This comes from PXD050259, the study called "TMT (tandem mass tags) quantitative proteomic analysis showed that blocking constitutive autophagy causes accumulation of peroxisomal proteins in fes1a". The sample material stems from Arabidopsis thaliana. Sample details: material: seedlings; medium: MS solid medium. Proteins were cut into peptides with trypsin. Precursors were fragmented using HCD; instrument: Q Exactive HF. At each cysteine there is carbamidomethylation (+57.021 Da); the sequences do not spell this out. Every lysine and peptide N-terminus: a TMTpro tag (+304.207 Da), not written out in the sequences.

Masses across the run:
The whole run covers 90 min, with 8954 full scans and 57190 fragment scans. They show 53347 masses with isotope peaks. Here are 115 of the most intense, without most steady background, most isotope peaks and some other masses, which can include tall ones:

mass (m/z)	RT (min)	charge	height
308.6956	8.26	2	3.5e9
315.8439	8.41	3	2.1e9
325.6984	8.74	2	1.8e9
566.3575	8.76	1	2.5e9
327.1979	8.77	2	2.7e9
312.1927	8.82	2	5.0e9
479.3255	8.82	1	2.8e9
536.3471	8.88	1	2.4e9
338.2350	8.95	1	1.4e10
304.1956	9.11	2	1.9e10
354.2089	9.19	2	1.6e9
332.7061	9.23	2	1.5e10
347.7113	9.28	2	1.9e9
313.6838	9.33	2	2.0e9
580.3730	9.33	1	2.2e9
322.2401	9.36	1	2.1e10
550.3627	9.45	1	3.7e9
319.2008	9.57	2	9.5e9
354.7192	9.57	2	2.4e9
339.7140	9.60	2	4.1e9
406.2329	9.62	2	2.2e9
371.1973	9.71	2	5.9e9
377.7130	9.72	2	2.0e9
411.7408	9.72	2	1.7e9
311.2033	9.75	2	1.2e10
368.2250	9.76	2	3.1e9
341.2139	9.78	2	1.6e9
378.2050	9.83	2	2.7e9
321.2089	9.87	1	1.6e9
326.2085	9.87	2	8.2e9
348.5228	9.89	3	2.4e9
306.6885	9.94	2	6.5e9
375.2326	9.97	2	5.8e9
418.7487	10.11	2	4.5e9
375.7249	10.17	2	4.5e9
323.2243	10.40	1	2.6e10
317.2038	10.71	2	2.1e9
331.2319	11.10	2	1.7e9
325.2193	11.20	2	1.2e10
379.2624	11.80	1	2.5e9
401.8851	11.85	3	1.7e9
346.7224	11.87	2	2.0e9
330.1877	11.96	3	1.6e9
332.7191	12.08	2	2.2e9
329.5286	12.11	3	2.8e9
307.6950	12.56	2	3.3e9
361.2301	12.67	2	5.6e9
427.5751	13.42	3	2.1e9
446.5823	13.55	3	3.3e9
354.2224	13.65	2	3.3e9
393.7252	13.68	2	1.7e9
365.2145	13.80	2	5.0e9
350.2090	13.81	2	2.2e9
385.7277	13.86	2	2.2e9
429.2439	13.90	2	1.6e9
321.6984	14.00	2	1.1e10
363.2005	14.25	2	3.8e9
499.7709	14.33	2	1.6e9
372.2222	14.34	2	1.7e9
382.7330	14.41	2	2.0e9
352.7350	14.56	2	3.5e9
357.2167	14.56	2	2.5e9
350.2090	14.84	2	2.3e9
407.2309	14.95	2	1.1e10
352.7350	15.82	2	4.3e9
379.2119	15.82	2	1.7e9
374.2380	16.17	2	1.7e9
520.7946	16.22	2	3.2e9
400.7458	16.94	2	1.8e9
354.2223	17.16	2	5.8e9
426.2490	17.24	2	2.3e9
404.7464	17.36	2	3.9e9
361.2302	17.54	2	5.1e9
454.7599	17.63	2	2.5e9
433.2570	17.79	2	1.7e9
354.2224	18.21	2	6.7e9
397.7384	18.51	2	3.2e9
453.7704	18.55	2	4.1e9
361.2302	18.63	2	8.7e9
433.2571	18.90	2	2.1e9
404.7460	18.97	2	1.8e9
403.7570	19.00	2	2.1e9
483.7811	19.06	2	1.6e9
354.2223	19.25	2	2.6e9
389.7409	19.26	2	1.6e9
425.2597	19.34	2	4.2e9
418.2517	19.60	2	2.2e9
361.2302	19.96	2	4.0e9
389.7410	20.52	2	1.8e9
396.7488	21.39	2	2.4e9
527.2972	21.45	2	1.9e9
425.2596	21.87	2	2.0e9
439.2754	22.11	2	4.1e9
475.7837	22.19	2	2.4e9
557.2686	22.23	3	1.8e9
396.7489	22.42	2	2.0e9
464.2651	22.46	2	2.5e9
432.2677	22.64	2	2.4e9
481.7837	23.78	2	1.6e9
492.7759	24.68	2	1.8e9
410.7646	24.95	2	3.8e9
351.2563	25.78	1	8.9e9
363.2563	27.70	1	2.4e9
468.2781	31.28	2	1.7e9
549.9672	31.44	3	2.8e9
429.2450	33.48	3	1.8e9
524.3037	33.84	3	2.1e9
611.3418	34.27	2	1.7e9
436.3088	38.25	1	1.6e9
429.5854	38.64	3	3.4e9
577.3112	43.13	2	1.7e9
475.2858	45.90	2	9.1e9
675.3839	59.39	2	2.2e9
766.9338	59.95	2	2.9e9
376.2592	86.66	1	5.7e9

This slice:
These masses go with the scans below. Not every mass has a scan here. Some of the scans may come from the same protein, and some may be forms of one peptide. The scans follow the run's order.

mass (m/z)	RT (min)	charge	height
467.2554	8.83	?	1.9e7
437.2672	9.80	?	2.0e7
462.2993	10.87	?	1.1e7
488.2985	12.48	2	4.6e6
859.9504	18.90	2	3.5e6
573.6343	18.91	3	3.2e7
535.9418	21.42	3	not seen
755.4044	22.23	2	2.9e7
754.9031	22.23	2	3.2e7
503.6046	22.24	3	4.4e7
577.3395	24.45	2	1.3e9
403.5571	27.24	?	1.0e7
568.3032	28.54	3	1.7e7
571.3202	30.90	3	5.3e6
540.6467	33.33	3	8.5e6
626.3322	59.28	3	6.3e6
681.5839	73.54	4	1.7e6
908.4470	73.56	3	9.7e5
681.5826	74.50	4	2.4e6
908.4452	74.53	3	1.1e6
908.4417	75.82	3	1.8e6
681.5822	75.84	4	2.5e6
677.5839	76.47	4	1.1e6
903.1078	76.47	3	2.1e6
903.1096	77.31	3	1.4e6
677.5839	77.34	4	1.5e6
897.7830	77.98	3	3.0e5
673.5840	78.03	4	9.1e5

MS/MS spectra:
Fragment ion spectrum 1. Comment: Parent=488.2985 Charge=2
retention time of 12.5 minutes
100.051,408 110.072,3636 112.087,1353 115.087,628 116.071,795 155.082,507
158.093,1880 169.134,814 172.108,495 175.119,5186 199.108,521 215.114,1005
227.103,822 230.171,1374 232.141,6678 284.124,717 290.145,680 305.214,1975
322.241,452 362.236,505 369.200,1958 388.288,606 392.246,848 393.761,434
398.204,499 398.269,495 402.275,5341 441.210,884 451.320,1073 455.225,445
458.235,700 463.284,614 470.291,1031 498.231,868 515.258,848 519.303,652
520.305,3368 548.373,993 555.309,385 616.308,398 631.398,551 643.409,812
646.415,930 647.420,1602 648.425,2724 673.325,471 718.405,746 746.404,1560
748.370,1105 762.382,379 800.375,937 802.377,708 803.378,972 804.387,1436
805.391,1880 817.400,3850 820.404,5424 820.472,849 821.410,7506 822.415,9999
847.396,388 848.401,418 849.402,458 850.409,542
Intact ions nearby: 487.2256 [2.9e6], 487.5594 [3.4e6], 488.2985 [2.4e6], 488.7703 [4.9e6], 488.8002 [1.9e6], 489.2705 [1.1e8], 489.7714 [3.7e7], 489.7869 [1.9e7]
Sequence: unidentified

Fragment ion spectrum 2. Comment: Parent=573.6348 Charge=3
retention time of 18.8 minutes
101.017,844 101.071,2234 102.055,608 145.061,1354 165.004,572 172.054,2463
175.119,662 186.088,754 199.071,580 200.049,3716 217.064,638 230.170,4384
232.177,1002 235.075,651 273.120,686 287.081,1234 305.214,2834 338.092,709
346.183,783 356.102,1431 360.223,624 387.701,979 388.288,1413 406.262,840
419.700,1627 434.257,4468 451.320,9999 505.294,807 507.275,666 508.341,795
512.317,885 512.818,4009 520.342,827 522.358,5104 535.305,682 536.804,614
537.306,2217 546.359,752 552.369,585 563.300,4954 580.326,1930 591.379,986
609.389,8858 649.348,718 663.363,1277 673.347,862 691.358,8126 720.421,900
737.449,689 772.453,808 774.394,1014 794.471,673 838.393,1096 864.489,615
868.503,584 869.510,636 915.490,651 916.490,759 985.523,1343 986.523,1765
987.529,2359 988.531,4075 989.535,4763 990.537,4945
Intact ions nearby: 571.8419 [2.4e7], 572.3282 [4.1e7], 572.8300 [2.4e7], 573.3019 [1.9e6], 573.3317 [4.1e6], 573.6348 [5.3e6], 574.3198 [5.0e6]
Sequence: EEQM[+15.9949]SGQSAK (secure)
Ions assigned: 101.071 (imm Q), 102.055 (imm E), 145.061 (int SG), 186.088 (int GQ), 217.064 (int M[+15.9949]S-H2O), 235.075 (int M[+15.9949]S), 273.120 (int SGQ), 305.214 (whole tag), 360.223 (y4-H2O²⁺), 406.262 (a1), 434.257 (b1), 451.320 (y1), 522.358 (y2), 535.305 (a2), 563.300 (b2), 591.379 (y3-H2O), 609.389 (y3), 663.363 (a3), 673.347 (b3-H2O), 691.358 (b3), 720.421 (y4-NH3), 737.449 (y4), 774.394 (b4-CH4SO), 794.471 (y5), 838.393 (b4)

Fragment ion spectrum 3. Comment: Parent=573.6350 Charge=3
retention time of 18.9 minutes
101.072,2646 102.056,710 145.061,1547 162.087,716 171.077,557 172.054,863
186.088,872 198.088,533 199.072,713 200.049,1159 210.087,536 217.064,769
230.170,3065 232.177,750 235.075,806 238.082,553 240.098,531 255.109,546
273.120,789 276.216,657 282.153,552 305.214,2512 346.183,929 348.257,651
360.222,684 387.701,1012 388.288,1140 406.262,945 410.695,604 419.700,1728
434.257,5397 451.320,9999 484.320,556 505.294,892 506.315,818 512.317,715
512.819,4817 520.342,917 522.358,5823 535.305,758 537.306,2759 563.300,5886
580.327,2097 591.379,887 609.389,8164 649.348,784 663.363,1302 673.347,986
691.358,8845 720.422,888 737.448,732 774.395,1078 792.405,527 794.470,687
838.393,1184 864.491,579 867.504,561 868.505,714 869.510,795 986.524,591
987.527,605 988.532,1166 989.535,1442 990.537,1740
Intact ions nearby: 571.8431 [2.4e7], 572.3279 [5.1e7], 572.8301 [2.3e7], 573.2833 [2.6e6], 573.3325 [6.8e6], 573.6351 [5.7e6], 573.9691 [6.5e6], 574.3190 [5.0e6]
Same precursor as scan 2 and at about the same time. The peaks in common include that scan's b2, b3, b4, y1, y2, y3, y4 and y5.
Sequence: EEQM[+15.9949]SGQSAK (secure)
Ions assigned: 101.072 (imm Q), 102.056 (imm E), 145.061 (int SG), 186.088 (int GQ), 217.064 (int M[+15.9949]S-H2O), 235.075 (int M[+15.9949]S), 255.109 (int SGQ-H2O), 273.120 (int SGQ), 305.214 (whole tag), 360.222 (y4-H2O²⁺), 406.262 (a1), 434.257 (b1), 451.320 (y1), 522.358 (y2), 535.305 (a2), 563.300 (b2), 591.379 (y3-H2O), 609.389 (y3), 663.363 (a3), 673.347 (b3-H2O), 691.358 (b3), 720.422 (y4-NH3), 737.448 (y4), 774.395 (b4-CH4SO), 794.470 (y5), 838.393 (b4)

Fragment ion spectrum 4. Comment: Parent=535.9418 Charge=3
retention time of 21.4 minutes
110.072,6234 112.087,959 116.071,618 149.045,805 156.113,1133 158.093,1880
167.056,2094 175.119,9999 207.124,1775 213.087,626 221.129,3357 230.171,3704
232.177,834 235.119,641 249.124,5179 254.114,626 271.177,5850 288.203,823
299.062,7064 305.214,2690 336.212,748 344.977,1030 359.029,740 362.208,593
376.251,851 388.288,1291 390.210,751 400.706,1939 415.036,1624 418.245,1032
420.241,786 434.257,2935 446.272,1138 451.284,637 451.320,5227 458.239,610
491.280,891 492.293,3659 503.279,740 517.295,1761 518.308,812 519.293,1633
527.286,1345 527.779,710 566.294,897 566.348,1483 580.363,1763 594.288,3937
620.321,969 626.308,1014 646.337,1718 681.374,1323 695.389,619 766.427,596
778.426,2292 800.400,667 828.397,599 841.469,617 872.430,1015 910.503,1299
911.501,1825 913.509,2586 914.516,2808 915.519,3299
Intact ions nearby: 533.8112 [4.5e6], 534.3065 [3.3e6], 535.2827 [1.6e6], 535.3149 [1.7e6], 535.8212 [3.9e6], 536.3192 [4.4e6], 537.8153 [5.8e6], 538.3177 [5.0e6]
Sequence: ECPHPDDK (probable)
Ions assigned: 110.072 (imm H), 305.214 (whole tag), 434.257 (b1), 451.320 (y1), 566.294 (a2), 566.348 (y2), 594.288 (b2), 681.374 (y3), 778.426 (y4), 800.400 (a4), 828.397 (b4)

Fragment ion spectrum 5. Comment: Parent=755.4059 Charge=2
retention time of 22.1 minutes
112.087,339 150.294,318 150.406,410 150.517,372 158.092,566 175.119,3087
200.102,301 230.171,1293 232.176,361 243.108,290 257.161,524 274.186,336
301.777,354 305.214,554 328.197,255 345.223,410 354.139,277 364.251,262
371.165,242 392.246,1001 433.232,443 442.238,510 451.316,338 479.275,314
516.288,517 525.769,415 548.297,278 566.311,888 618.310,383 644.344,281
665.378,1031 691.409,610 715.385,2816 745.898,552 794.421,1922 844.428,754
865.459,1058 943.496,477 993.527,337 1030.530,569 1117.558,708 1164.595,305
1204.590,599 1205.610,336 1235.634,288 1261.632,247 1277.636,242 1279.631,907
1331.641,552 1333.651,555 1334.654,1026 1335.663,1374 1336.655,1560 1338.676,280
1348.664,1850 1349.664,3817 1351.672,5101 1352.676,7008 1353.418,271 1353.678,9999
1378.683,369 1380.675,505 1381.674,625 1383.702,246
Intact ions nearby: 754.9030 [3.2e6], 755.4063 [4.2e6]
Sequence: SSSVEAQGNAVR with an M+1 precursor (secure)
Ions assigned: 112.087 (imm R-NH3), 158.092 (y1-NH3), 175.119 (y1), 243.108 (int GNA), 257.161 (y2-NH3), 274.186 (y2), 305.214 (whole tag), 328.197 (y3-NH3), 345.223 (y3), 364.251 (a1), 371.165 (int AQGN), 392.246 (b1), 442.238 (y4-NH3), 479.275 (b2), 516.288 (y5), 548.297 (b3-H2O), 566.311 (b3), 644.344 (y6), 665.378 (b4), 715.385 (y7), 745.898 (prec-H2O²⁺), 794.421 (b5), 844.428 (y8), 865.459 (b6), 943.496 (y9), 993.527 (b7), 1030.530 (y10), 1117.558 (y11), 1164.595 (b9)

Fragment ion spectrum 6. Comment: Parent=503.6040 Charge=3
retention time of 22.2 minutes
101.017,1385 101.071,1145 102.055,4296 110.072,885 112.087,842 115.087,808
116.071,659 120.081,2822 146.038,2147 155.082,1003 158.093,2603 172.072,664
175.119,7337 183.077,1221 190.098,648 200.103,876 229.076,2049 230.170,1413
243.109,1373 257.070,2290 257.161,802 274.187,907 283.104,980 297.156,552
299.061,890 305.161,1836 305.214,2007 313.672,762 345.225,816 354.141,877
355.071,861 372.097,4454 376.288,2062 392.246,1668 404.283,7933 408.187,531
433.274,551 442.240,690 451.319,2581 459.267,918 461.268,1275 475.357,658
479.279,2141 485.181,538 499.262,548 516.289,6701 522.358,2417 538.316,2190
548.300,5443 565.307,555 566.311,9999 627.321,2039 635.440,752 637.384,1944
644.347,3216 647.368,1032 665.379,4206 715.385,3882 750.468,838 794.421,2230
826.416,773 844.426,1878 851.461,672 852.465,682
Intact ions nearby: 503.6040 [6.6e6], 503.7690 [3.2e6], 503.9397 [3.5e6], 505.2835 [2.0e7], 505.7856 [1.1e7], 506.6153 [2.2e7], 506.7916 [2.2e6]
Sequence: SSSVEAQGNAVR (secure)
Ions assigned: 101.071 (imm Q), 102.055 (imm E), 112.087 (imm R-NH3), 158.093 (y1-NH3), 172.072 (int GN), 175.119 (y1), 200.103 (int AQ), 243.109 (int GNA), 257.161 (y2-NH3), 274.187 (y2), 305.214 (whole tag), 345.225 (y3), 392.246 (b1), 442.240 (y4-NH3), 459.267 (y4), 461.268 (b2-H2O), 479.279 (b2), 499.262 (y5-NH3), 516.289 (y5), 538.316 (a3), 548.300 (b3-H2O), 566.311 (b3), 627.321 (y6-NH3), 637.384 (a4), 644.347 (y6), 647.368 (b4-H2O), 665.379 (b4), 715.385 (y7), 794.421 (b5), 826.416 (y8-H2O), 844.426 (y8)

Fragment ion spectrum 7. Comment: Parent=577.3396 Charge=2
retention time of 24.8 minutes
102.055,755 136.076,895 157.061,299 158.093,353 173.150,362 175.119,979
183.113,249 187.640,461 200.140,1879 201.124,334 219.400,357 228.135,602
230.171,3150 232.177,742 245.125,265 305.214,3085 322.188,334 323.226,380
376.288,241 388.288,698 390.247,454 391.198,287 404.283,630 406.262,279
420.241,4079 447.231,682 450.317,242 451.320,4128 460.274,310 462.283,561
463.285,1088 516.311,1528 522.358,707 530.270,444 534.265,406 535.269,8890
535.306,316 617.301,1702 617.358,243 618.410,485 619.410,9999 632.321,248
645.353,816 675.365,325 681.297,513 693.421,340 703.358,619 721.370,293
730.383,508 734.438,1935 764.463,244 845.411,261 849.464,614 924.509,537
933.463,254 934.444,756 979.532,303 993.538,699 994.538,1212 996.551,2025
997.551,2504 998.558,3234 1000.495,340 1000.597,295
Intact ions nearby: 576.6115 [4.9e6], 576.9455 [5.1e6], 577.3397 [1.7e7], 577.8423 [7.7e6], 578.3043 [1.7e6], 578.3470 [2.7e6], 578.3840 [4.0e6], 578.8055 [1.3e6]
Sequence: no confident match

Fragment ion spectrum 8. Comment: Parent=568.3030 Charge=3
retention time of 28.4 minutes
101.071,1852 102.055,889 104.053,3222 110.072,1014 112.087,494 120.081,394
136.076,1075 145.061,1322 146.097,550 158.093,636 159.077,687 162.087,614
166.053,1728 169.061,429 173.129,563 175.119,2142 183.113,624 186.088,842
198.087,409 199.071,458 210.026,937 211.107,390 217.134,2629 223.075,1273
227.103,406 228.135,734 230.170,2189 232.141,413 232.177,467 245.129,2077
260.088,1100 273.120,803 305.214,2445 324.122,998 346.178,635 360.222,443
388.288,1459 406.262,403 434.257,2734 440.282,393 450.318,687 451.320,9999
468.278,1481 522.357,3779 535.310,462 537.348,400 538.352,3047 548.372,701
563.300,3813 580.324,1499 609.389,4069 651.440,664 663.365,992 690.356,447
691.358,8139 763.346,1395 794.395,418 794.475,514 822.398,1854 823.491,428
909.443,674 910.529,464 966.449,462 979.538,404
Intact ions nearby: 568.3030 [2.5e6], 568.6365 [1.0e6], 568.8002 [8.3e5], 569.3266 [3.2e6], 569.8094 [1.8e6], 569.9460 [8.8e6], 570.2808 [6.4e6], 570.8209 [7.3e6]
Compared with scan 2, the neutral mass is about 16.00 Da lighter. Recurring here: scan 2's b1, b2, b3, y1, y2, y3 and y5. Shifted by that mass: that scan's b4 to 822.398.
Sequence: EEQMSGQSAK (secure)
Ions assigned: 101.071 (imm Q), 102.055 (imm E), 104.053 (imm M), 145.061 (int SG), 158.093 (int GQ-CO), 159.077 (int SA), 186.088 (int GQ), 273.120 (int SGQ), 305.214 (whole tag), 360.222 (y4-H2O²⁺), 406.262 (a1), 434.257 (b1), 451.320 (y1), 522.357 (y2), 535.310 (a2), 563.300 (b2), 609.389 (y3), 663.365 (a3), 691.358 (b3), 794.475 (y5), 822.398 (b4), 966.449 (b6)

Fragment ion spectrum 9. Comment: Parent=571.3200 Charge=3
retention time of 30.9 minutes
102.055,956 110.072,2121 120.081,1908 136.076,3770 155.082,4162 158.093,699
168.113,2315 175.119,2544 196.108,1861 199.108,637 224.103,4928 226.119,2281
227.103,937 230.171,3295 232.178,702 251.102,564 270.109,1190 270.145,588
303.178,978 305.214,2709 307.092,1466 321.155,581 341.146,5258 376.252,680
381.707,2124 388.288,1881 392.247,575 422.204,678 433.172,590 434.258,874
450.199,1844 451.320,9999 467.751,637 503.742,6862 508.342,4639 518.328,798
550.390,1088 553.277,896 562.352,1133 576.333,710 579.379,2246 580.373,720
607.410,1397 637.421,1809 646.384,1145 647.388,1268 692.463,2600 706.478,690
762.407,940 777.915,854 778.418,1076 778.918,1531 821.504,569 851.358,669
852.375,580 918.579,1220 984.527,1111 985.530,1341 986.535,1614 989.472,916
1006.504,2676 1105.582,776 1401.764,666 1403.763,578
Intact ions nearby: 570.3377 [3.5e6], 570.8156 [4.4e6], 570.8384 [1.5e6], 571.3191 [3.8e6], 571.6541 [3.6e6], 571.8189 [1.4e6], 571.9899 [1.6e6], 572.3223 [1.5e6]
Sequence: RGEDEDVVGK (secure)
Ions assigned: 102.055 (imm E), 305.214 (whole tag), 381.707 (b4²⁺), 451.320 (y1), 503.742 (b6²⁺), 508.342 (y2), 553.277 (b7²⁺), 607.410 (y3), 706.478 (y4), 762.407 (b4), 821.504 (y5)

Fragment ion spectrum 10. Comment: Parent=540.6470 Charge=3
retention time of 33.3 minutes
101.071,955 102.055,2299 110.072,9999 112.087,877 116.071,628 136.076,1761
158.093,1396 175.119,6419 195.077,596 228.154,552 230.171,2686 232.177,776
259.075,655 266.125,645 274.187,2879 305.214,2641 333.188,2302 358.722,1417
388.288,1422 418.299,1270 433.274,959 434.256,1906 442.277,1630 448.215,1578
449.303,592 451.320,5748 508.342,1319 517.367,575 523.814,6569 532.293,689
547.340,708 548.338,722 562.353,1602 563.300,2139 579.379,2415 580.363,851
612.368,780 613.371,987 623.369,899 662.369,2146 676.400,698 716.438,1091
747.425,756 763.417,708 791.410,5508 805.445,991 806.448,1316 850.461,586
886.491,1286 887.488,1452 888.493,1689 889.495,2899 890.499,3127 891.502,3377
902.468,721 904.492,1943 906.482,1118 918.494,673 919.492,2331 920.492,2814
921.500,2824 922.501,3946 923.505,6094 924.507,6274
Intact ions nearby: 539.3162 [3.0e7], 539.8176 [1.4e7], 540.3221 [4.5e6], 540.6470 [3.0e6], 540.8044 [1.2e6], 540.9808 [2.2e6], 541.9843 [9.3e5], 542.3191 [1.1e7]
Sequence: EEVEIHQK (probable)
Ions assigned: 101.071 (imm Q), 102.055 (imm E), 110.072 (imm H), 305.214 (whole tag), 358.722 (y3²⁺), 434.256 (b1), 451.320 (y1), 562.353 (y2-NH3), 563.300 (b2), 579.379 (y2), 662.369 (b3), 716.438 (y3), 763.417 (a4), 791.410 (b4), 886.491 (b5-H2O), 887.488 (b5-H2O M+1), 904.492 (b5)

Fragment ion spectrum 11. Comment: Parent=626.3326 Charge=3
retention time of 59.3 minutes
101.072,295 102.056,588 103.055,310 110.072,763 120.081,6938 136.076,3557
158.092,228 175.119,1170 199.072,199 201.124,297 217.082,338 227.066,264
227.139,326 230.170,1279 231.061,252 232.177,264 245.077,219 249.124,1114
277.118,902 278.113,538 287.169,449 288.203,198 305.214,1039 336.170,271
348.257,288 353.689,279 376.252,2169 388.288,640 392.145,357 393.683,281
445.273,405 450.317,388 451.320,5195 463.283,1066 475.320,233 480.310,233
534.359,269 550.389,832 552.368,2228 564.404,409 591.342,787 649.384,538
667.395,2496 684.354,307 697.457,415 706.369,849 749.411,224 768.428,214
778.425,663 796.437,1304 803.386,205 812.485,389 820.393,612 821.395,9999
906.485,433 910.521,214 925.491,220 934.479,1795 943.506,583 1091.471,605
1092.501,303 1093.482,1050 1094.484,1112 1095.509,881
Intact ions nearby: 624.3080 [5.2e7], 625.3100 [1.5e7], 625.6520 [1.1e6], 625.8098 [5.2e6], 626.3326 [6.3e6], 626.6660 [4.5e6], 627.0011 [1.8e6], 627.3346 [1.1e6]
Sequence: ASQDDIFEDTK (secure)
Ions assigned: 101.072 (imm Q), 102.056 (imm E), 120.081 (imm F), 199.072 (int DT-H2O), 217.082 (int DT), 227.066 (int ED-H2O), 231.061 (int DD), 245.077 (int ED), 249.124 (int FE-CO), 277.118 (int FE), 305.214 (whole tag), 348.257 (a1), 376.252 (b1), 392.145 (int FED), 445.273 (b2-H2O), 451.320 (y1), 463.283 (b2), 534.359 (y2-H2O), 552.368 (y2), 591.342 (b3), 649.384 (y3-H2O), 667.395 (y3), 706.369 (b4), 778.425 (y4-H2O), 796.437 (y4), 803.386 (b5-H2O), 821.395 (b5), 906.485 (a6), 925.491 (y5-H2O), 934.479 (b6), 943.506 (y5)

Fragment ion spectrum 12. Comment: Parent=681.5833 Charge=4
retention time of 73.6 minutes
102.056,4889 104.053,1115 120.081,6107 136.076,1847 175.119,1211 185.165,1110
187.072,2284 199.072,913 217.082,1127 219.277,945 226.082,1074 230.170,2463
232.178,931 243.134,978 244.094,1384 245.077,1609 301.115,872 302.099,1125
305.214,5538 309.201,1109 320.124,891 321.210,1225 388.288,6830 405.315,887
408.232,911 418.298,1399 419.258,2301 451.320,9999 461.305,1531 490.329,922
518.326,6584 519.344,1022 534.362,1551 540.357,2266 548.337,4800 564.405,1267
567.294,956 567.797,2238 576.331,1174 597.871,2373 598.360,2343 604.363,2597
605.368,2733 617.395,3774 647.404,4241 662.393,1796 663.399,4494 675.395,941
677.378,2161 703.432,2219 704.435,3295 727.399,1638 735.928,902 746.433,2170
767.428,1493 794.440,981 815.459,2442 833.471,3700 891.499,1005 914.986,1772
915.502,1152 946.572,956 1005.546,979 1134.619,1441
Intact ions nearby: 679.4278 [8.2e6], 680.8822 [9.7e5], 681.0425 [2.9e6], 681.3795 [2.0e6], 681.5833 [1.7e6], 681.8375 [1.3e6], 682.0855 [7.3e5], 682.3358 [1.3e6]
Sequence: NVVESLEAMNEEEAM[+15.9949]EM[+15.9949]K (uncertain) / NVVESLEAM[+15.9949]NEEEAMEM[+15.9949]K (outside chance)
Same sequence; the site is what is uncertain.
Ions assigned under the best match: 102.056 (imm E), 104.053 (imm M), 305.214 (whole tag), 419.258 (b1), 451.320 (y1), 490.329 (a2), 518.326 (b2), 534.362 (y2-CH4SO), 598.360 (y2), 617.395 (b3), 663.399 (y3-CH4SO), 727.399 (y3), 746.433 (b4), 815.459 (b5-H2O), 833.471 (b5)

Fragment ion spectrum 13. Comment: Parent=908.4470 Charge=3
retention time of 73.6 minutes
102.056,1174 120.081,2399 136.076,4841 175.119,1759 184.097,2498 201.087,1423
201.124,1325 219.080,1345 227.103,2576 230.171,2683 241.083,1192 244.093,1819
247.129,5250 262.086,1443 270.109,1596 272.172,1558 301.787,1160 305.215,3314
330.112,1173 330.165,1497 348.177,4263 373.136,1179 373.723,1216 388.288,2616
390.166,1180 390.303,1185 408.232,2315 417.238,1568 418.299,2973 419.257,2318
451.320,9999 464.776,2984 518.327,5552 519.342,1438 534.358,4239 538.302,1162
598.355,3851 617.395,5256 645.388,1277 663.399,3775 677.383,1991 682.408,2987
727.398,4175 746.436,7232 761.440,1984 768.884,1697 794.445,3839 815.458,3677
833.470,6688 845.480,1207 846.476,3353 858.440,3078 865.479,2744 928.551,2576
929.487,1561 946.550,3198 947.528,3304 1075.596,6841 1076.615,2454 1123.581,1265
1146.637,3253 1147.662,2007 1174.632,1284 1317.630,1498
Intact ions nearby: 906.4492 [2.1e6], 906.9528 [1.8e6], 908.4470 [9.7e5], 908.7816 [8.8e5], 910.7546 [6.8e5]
Sequence: NVVESLEAM[+15.9949]NEEEAMEM[+15.9949]K (probable)
Ions assigned: 102.056 (imm E), 305.215 (whole tag), 330.165 (int ESL), 373.136 (int NEE), 419.257 (b1), 451.320 (y1), 518.327 (b2), 534.358 (y2-CH4SO), 598.355 (y2), 617.395 (b3), 663.399 (y3-CH4SO), 727.398 (y3), 746.436 (b4), 794.445 (y4-CH4SO), 815.458 (b5-H2O), 833.470 (b5), 858.440 (y4), 865.479 (y5-CH4SO), 928.551 (b6-H2O), 946.550 (b6), 1075.596 (b7), 1146.637 (b8)

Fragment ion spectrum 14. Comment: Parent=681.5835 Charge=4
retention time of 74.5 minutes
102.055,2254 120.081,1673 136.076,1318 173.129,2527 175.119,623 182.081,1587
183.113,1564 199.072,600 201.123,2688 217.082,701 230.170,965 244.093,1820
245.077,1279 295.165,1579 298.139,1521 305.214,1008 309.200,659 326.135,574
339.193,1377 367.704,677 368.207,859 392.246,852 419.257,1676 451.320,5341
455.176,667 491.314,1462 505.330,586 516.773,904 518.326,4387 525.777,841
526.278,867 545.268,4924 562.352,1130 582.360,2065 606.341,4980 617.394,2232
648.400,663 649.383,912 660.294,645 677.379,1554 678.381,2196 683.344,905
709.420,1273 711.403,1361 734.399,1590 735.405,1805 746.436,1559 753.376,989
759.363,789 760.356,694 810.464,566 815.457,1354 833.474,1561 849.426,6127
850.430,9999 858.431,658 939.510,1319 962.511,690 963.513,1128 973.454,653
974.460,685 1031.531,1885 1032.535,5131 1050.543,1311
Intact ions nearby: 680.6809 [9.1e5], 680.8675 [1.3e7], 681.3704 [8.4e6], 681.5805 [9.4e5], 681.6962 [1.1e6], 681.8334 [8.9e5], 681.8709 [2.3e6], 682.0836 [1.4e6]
The same neutral mass as scan 13, at another charge. A modification may sit on another residue here, which would move the fragments between the two sites. The peaks in common include that scan's b1, b2, b3, b4, b5, y1 and y4.
Sequence: NVVESLEAM[+15.9949]NEEEAM[+15.9949]EMK (secure)
Ions assigned: 102.055 (imm E), 305.214 (whole tag), 419.257 (b1), 451.320 (y1), 518.326 (b2), 582.360 (y2), 617.394 (b3), 711.403 (y3), 746.436 (b4), 815.457 (b5-H2O), 833.474 (b5), 858.431 (y4)

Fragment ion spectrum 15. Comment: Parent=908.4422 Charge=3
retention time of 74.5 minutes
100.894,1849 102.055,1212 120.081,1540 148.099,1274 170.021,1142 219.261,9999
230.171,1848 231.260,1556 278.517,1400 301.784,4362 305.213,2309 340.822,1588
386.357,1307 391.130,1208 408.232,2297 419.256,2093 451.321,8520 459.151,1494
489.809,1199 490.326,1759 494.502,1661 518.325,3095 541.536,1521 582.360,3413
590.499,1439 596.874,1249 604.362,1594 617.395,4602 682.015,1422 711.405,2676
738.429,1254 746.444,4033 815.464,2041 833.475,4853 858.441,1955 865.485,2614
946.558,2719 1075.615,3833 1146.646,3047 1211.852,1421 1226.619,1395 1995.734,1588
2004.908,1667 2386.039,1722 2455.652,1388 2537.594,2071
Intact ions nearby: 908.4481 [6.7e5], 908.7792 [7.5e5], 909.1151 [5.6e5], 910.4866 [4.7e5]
Same neutral mass as scan 14, at another charge and at about the same time. Recurring here: scan 14's b2, b3, b4, b5, y1, y2, y3 and y4.
Sequence: NVVESLEAM[+15.9949]NEEEAM[+15.9949]EMK (secure)
Ions assigned: 102.055 (imm E), 305.213 (whole tag), 391.130 (int M[+15.9949]NE), 419.256 (b1), 451.321 (y1), 490.326 (a2), 518.325 (b2), 582.360 (y2), 617.395 (b3), 711.405 (y3), 746.444 (b4), 815.464 (b5-H2O), 833.475 (b5), 858.441 (y4), 865.485 (y5-CH4SO), 946.558 (b6), 1075.615 (b7), 1146.646 (b8)

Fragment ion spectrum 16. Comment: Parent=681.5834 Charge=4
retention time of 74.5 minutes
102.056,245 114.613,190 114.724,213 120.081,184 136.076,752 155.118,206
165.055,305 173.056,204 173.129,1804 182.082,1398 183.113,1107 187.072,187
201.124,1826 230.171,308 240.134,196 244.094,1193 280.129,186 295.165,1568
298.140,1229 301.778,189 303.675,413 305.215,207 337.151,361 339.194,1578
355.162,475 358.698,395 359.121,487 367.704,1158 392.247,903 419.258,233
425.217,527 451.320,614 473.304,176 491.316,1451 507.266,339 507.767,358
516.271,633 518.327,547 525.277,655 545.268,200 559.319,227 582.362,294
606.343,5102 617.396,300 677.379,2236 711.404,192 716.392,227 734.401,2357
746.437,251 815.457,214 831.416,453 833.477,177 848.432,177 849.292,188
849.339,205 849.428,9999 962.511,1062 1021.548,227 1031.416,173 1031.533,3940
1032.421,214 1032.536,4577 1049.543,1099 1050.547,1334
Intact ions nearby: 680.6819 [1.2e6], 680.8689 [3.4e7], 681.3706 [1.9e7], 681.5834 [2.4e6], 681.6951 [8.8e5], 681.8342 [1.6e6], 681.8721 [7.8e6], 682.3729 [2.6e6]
Same neutral mass as scan 15, at another charge and at about the same time. Recurring here: scan 15's b1, b2, b3, b4, b5, y1, y2 and y3.
Sequence: NVVESLEAM[+15.9949]NEEEAM[+15.9949]EMK (probable)
Ions assigned: 102.056 (imm E), 305.215 (whole tag), 419.258 (b1), 451.320 (y1), 518.327 (b2), 582.362 (y2), 617.396 (b3), 711.404 (y3), 746.437 (b4), 815.457 (b5-H2O), 833.477 (b5)

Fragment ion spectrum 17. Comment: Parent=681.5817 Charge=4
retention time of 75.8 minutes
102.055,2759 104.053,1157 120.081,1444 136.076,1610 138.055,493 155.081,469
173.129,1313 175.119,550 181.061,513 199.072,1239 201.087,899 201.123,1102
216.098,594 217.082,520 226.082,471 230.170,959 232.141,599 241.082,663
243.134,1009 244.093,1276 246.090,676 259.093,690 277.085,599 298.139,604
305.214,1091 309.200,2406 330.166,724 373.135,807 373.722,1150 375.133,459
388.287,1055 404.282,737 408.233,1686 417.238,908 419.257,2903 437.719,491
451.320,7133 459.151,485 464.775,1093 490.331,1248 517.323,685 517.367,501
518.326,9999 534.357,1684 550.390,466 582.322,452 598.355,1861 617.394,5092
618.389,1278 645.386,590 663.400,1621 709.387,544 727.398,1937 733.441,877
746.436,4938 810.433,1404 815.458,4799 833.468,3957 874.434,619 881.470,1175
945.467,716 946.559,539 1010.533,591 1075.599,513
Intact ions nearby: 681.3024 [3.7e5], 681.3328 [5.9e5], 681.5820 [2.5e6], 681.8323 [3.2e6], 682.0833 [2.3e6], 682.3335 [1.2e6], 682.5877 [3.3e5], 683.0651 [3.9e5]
The same precursor as scan 16. A modification may sit on another residue here, which would move the fragments between the two sites. The peaks in common include that scan's b1, b2, b3, b4, b5 and y1.
Sequence: NVVESLEAMNEEEAM[+15.9949]EM[+15.9949]K (secure)
Ions assigned: 102.055 (imm E), 104.053 (imm M), 173.129 (int SL-CO), 199.072 (int ES-H2O), 201.087 (int EA), 201.123 (int SL), 216.098 (int NE-CO), 217.082 (int ES), 226.082 (int NE-H2O), 241.082 (int EE-H2O), 243.134 (int LE), 244.093 (int NE), 246.090 (int MN), 259.093 (int EE), 277.085 (int M[+15.9949]E), 305.214 (whole tag), 330.166 (int ESL), 373.135 (int NEE), 375.133 (int MNE), 419.257 (b1), 437.719 (y4²⁺), 451.320 (y1), 490.331 (a2), 518.326 (b2), 534.357 (y2-CH4SO), 598.355 (y2), 617.394 (b3), 663.400 (y3-CH4SO), 709.387 (y3-H2O), 727.398 (y3), 746.436 (b4), 810.433 (y4-CH4SO), 815.458 (b5-H2O), 833.468 (b5), 874.434 (y4), 881.470 (y5-CH4SO), 945.467 (y5), 946.559 (b6), 1075.599 (b7)

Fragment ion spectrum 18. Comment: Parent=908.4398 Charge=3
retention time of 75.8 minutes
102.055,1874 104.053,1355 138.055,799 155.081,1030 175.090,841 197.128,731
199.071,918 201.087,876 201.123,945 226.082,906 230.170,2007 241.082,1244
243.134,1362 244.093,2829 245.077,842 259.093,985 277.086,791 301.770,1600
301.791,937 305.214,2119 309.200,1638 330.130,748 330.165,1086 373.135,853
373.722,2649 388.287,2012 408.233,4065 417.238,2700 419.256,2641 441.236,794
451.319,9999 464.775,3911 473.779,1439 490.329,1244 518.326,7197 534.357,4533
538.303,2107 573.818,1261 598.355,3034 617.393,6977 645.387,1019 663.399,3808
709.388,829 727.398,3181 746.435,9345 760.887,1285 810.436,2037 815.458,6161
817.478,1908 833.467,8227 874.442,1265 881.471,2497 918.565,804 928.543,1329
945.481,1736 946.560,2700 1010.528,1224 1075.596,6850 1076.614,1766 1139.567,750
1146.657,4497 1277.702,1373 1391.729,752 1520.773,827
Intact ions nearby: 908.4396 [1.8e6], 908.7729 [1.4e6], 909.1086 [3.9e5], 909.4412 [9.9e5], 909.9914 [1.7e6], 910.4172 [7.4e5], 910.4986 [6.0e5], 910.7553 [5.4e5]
Same neutral mass as scan 17, in a different charge state and at about the same time. Recurring here: that scan's b4, b5, b6, b7, y1, y2, y3 and y4.
Sequence: NVVESLEAMNEEEAM[+15.9949]EM[+15.9949]K (secure)
Ions assigned: 102.055 (imm E), 104.053 (imm M), 201.087 (int EA), 201.123 (int SL), 226.082 (int NE-H2O), 241.082 (int EE-H2O), 243.134 (int LE), 244.093 (int NE), 259.093 (int EE), 277.086 (int M[+15.9949]E), 305.214 (whole tag), 330.130 (int EEA), 330.165 (int ESL), 373.135 (int NEE), 419.256 (b1), 451.319 (y1), 490.329 (a2), 518.326 (b2), 534.357 (y2-CH4SO), 598.355 (y2), 617.393 (b3), 663.399 (y3-CH4SO), 709.388 (y3-H2O), 727.398 (y3), 746.435 (b4), 810.436 (y4-CH4SO), 815.458 (b5-H2O), 833.467 (b5), 874.442 (y4), 881.471 (y5-CH4SO), 928.543 (b6-H2O), 946.560 (b6), 1075.596 (b7), 1391.729 (b10), 1520.773 (b11)

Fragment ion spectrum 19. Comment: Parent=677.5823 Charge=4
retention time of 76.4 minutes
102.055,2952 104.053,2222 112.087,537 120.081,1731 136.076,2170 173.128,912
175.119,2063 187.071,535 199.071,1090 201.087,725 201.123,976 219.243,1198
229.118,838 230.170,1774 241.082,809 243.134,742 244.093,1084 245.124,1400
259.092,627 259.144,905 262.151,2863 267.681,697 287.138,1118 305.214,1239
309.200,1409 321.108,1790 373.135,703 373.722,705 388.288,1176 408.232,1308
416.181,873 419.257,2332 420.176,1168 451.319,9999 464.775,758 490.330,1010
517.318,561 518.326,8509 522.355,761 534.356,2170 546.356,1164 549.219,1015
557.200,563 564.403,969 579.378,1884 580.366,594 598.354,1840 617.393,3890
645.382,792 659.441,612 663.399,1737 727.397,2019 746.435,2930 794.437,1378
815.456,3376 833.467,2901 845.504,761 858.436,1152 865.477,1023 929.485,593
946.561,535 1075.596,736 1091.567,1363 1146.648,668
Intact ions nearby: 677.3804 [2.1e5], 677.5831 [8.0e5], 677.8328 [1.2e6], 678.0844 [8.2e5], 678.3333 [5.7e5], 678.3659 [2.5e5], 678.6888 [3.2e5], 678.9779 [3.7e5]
Compared with scan 18, the neutral mass is about 16.00 Da lighter. Shared peaks include scan 18's b2, b3, b4, b5, b7, y1, y2 and y3. Moved by the same mass: scan 18's y4 to 858.436.
Sequence: NVVESLEAMNEEEAMEM[+15.9949]K (secure)
Ions assigned: 102.055 (imm E), 104.053 (imm M), 173.128 (int SL-CO), 201.087 (int EA), 201.123 (int SL), 229.118 (int VE), 241.082 (int EE-H2O), 243.134 (int LE), 244.093 (int NE), 259.092 (int EE), 305.214 (whole tag), 373.135 (int NEE), 419.257 (b1), 451.319 (y1), 490.330 (a2), 518.326 (b2), 534.356 (y2-CH4SO), 598.354 (y2), 617.393 (b3), 663.399 (y3-CH4SO), 727.397 (y3), 746.435 (b4), 794.437 (y4-CH4SO), 815.456 (b5-H2O), 833.467 (b5), 858.436 (y4), 865.477 (y5-CH4SO), 1075.596 (b7)

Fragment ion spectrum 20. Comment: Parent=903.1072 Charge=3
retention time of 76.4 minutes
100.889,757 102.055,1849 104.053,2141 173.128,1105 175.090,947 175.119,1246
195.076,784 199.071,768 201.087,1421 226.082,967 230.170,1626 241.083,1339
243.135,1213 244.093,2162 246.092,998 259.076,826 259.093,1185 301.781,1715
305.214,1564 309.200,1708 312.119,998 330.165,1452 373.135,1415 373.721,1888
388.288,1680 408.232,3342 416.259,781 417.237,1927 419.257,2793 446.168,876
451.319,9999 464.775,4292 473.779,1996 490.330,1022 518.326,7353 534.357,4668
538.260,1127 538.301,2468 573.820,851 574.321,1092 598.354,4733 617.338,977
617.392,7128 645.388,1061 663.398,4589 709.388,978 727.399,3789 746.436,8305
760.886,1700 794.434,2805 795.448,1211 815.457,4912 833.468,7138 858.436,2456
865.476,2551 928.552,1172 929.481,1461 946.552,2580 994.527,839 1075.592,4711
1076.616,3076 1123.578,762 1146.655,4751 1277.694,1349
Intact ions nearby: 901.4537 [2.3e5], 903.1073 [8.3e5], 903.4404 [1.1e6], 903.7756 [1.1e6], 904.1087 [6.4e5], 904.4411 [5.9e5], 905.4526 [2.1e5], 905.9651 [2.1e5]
Same neutral mass as scan 19, in a different charge state and at about the same time. The peaks in common include that scan's b3, b4, b5, b7, y1, y2, y3 and y4.
Sequence: NVVESLEAMNEEEAMEM[+15.9949]K (secure)
Ions assigned: 102.055 (imm E), 104.053 (imm M), 201.087 (int EA), 226.082 (int NE-H2O), 241.083 (int EE-H2O), 243.135 (int LE), 244.093 (int NE), 246.092 (int MN), 259.093 (int EE), 305.214 (whole tag), 330.165 (int ESL), 373.135 (int NEE), 419.257 (b1), 446.168 (int EAMN), 451.319 (y1), 490.330 (a2), 518.326 (b2), 534.357 (y2-CH4SO), 598.354 (y2), 617.392 (b3), 663.398 (y3-CH4SO), 709.388 (y3-H2O), 727.399 (y3), 746.436 (b4), 794.434 (y4-CH4SO), 815.457 (b5-H2O), 833.468 (b5), 858.436 (y4), 865.476 (y5-CH4SO), 929.481 (y5), 946.552 (b6), 1075.592 (b7)

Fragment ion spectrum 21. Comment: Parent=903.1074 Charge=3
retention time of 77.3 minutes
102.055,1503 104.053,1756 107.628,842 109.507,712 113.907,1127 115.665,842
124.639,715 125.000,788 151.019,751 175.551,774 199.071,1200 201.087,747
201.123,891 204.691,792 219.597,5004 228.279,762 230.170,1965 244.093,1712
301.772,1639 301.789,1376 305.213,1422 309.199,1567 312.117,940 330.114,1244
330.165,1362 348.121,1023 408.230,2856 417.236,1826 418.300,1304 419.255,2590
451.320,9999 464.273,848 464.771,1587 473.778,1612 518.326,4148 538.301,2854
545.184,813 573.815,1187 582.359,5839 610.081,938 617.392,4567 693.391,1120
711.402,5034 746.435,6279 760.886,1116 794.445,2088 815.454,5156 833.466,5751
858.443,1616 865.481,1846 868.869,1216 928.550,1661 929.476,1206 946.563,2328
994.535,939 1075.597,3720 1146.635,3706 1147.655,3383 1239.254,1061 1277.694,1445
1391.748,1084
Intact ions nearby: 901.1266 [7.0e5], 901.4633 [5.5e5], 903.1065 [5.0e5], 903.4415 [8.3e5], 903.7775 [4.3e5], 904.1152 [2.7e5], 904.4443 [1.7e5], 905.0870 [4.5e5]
The same neutral mass as scan 19, at another charge. A modification may sit on another residue here, which would move the fragments between the two sites. The peaks in common include scan 19's b1, b2, b3, b4, b5, b7, y1 and y4.
Sequence: NVVESLEAMNEEEAM[+15.9949]EMK (secure)
Ions assigned: 102.055 (imm E), 104.053 (imm M), 201.087 (int EA), 201.123 (int SL), 244.093 (int NE), 305.213 (whole tag), 330.114 (int EAM[+15.9949]-H2O), 330.165 (int ESL), 348.121 (int EAM[+15.9949]), 419.255 (b1), 451.320 (y1), 518.326 (b2), 582.359 (y2), 617.392 (b3), 693.391 (y3-H2O), 711.402 (y3), 746.435 (b4), 794.445 (y4-CH4SO), 815.454 (b5-H2O), 833.466 (b5), 858.443 (y4), 865.481 (y5-CH4SO), 928.550 (b6-H2O), 929.476 (y5), 946.563 (b6), 1075.597 (b7), 1146.635 (b8)

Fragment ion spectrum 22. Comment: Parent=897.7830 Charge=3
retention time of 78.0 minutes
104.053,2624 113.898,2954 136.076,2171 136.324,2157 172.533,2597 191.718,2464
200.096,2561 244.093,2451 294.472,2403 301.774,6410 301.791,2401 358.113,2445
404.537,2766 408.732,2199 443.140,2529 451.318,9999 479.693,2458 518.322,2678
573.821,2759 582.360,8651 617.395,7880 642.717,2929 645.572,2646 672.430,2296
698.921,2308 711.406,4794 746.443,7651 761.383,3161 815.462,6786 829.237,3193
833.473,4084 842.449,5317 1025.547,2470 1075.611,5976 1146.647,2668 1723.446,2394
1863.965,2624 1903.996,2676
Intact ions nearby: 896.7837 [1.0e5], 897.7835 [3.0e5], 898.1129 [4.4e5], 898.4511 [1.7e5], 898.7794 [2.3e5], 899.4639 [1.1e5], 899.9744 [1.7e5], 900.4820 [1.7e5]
Relative to scan 20, this peptide measures about 15.97 Da lighter. The peaks in common include scan 20's b2, b3, b4, b5, b7 and y1. Shifted by that mass: scan 20's y4 to 842.449.
Sequence: NVVESLEAMNEEEAMEMK (probable)
Ions assigned: 104.053 (imm M), 244.093 (int NE), 451.318 (y1), 518.322 (b2), 582.360 (y2), 617.395 (b3), 711.406 (y3), 746.443 (b4), 815.462 (b5-H2O), 833.473 (b5), 842.449 (y4), 1075.611 (b7), 1146.647 (b8)

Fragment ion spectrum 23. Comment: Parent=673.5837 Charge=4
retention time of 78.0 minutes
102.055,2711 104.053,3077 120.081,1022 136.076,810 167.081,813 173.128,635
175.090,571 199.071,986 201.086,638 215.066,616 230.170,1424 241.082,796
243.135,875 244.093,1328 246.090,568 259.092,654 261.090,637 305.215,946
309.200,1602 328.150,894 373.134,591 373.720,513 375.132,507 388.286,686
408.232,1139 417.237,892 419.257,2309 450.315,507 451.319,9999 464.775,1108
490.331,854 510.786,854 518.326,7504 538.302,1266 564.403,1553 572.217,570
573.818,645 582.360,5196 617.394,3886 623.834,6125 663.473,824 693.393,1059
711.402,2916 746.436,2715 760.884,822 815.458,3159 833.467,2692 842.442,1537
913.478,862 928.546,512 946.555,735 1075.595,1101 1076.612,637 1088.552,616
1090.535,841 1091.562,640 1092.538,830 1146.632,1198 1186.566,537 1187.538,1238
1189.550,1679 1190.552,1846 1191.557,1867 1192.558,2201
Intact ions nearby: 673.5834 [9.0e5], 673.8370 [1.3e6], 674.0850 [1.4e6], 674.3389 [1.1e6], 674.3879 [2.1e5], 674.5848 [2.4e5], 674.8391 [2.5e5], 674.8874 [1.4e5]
Same neutral mass as scan 22, at another charge and at about the same time. Recurring here: that scan's b4, b5, b7, b8, y1, y2, y3 and y4.
Sequence: NVVESLEAMNEEEAMEMK (secure)
Ions assigned: 102.055 (imm E), 104.053 (imm M), 201.086 (int EA), 241.082 (int EE-H2O), 243.135 (int LE), 244.093 (int NE), 246.090 (int MN), 259.092 (int EE), 261.090 (int ME), 305.215 (whole tag), 373.134 (int NEE), 375.132 (int MNE), 419.257 (b1), 451.319 (y1), 490.331 (a2), 518.326 (b2), 582.360 (y2), 617.394 (b3), 693.393 (y3-H2O), 711.402 (y3), 746.436 (b4), 815.458 (b5-H2O), 833.467 (b5), 842.442 (y4), 913.478 (y5), 928.546 (b6-H2O), 946.555 (b6), 1075.595 (b7), 1146.632 (b8)

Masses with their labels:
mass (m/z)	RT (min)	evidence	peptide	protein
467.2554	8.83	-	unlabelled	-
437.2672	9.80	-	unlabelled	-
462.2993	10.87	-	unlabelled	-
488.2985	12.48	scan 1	unlabelled	-
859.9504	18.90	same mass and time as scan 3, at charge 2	EEQM[+15.9949]SGQSAK	At1g29880
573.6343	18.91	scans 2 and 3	EEQM[+15.9949]SGQSAK	At1g29880
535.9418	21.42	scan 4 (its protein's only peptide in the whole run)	ECPHPDDK	ATML1 (or a close relative) (rests on one peptide)
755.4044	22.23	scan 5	SSSVEAQGNAVR with an M+1 precursor	At1g29880
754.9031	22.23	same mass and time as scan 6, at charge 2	SSSVEAQGNAVR	At1g29880
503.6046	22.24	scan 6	SSSVEAQGNAVR	At1g29880
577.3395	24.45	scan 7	unlabelled	-
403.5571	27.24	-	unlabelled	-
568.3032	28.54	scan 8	EEQMSGQSAK	At1g29880
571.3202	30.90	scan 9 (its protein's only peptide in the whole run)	RGEDEDVVGK	ETL1 (rests on one peptide)
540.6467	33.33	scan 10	EEVEIHQK	KIN14E
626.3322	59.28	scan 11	ASQDDIFEDTK	KIN14E
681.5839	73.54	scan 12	NVVESLEAMNEEEAM[+15.9949]EM[+15.9949]K (site uncertain)	At1g29880
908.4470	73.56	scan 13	NVVESLEAM[+15.9949]NEEEAMEM[+15.9949]K	At1g29880
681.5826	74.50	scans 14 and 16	NVVESLEAM[+15.9949]NEEEAM[+15.9949]EMK	At1g29880
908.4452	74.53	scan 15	NVVESLEAM[+15.9949]NEEEAM[+15.9949]EMK	At1g29880
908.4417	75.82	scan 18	NVVESLEAMNEEEAM[+15.9949]EM[+15.9949]K	At1g29880
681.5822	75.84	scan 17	NVVESLEAMNEEEAM[+15.9949]EM[+15.9949]K	At1g29880
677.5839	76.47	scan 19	NVVESLEAMNEEEAMEM[+15.9949]K	At1g29880
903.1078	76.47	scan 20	NVVESLEAMNEEEAMEM[+15.9949]K	At1g29880
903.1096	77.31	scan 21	NVVESLEAMNEEEAM[+15.9949]EMK	At1g29880
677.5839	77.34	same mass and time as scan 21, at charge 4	NVVESLEAMNEEEAM[+15.9949]EMK	At1g29880
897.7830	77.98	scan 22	NVVESLEAMNEEEAMEMK	At1g29880
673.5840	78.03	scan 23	NVVESLEAMNEEEAMEMK	At1g29880

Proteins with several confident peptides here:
- Scans 2, 3, 5, 6, 8, 12, 13, 14, 15, 16, 17, 18, 19, 20, 21, 22 and 23: 3 peptides of Glycine--tRNA ligase, mitochondrial 1 (At1g29880, O23627). These scans cover residues 55-66, 376-385 and 511-528 of its 729 residues.
- Scans 10 and 11: 2 peptides of Kinesin-like protein KIN-14E (KIN14E, Q9FHN8). These scans cover residues 775-782 and 941-951 of its 1260 residues.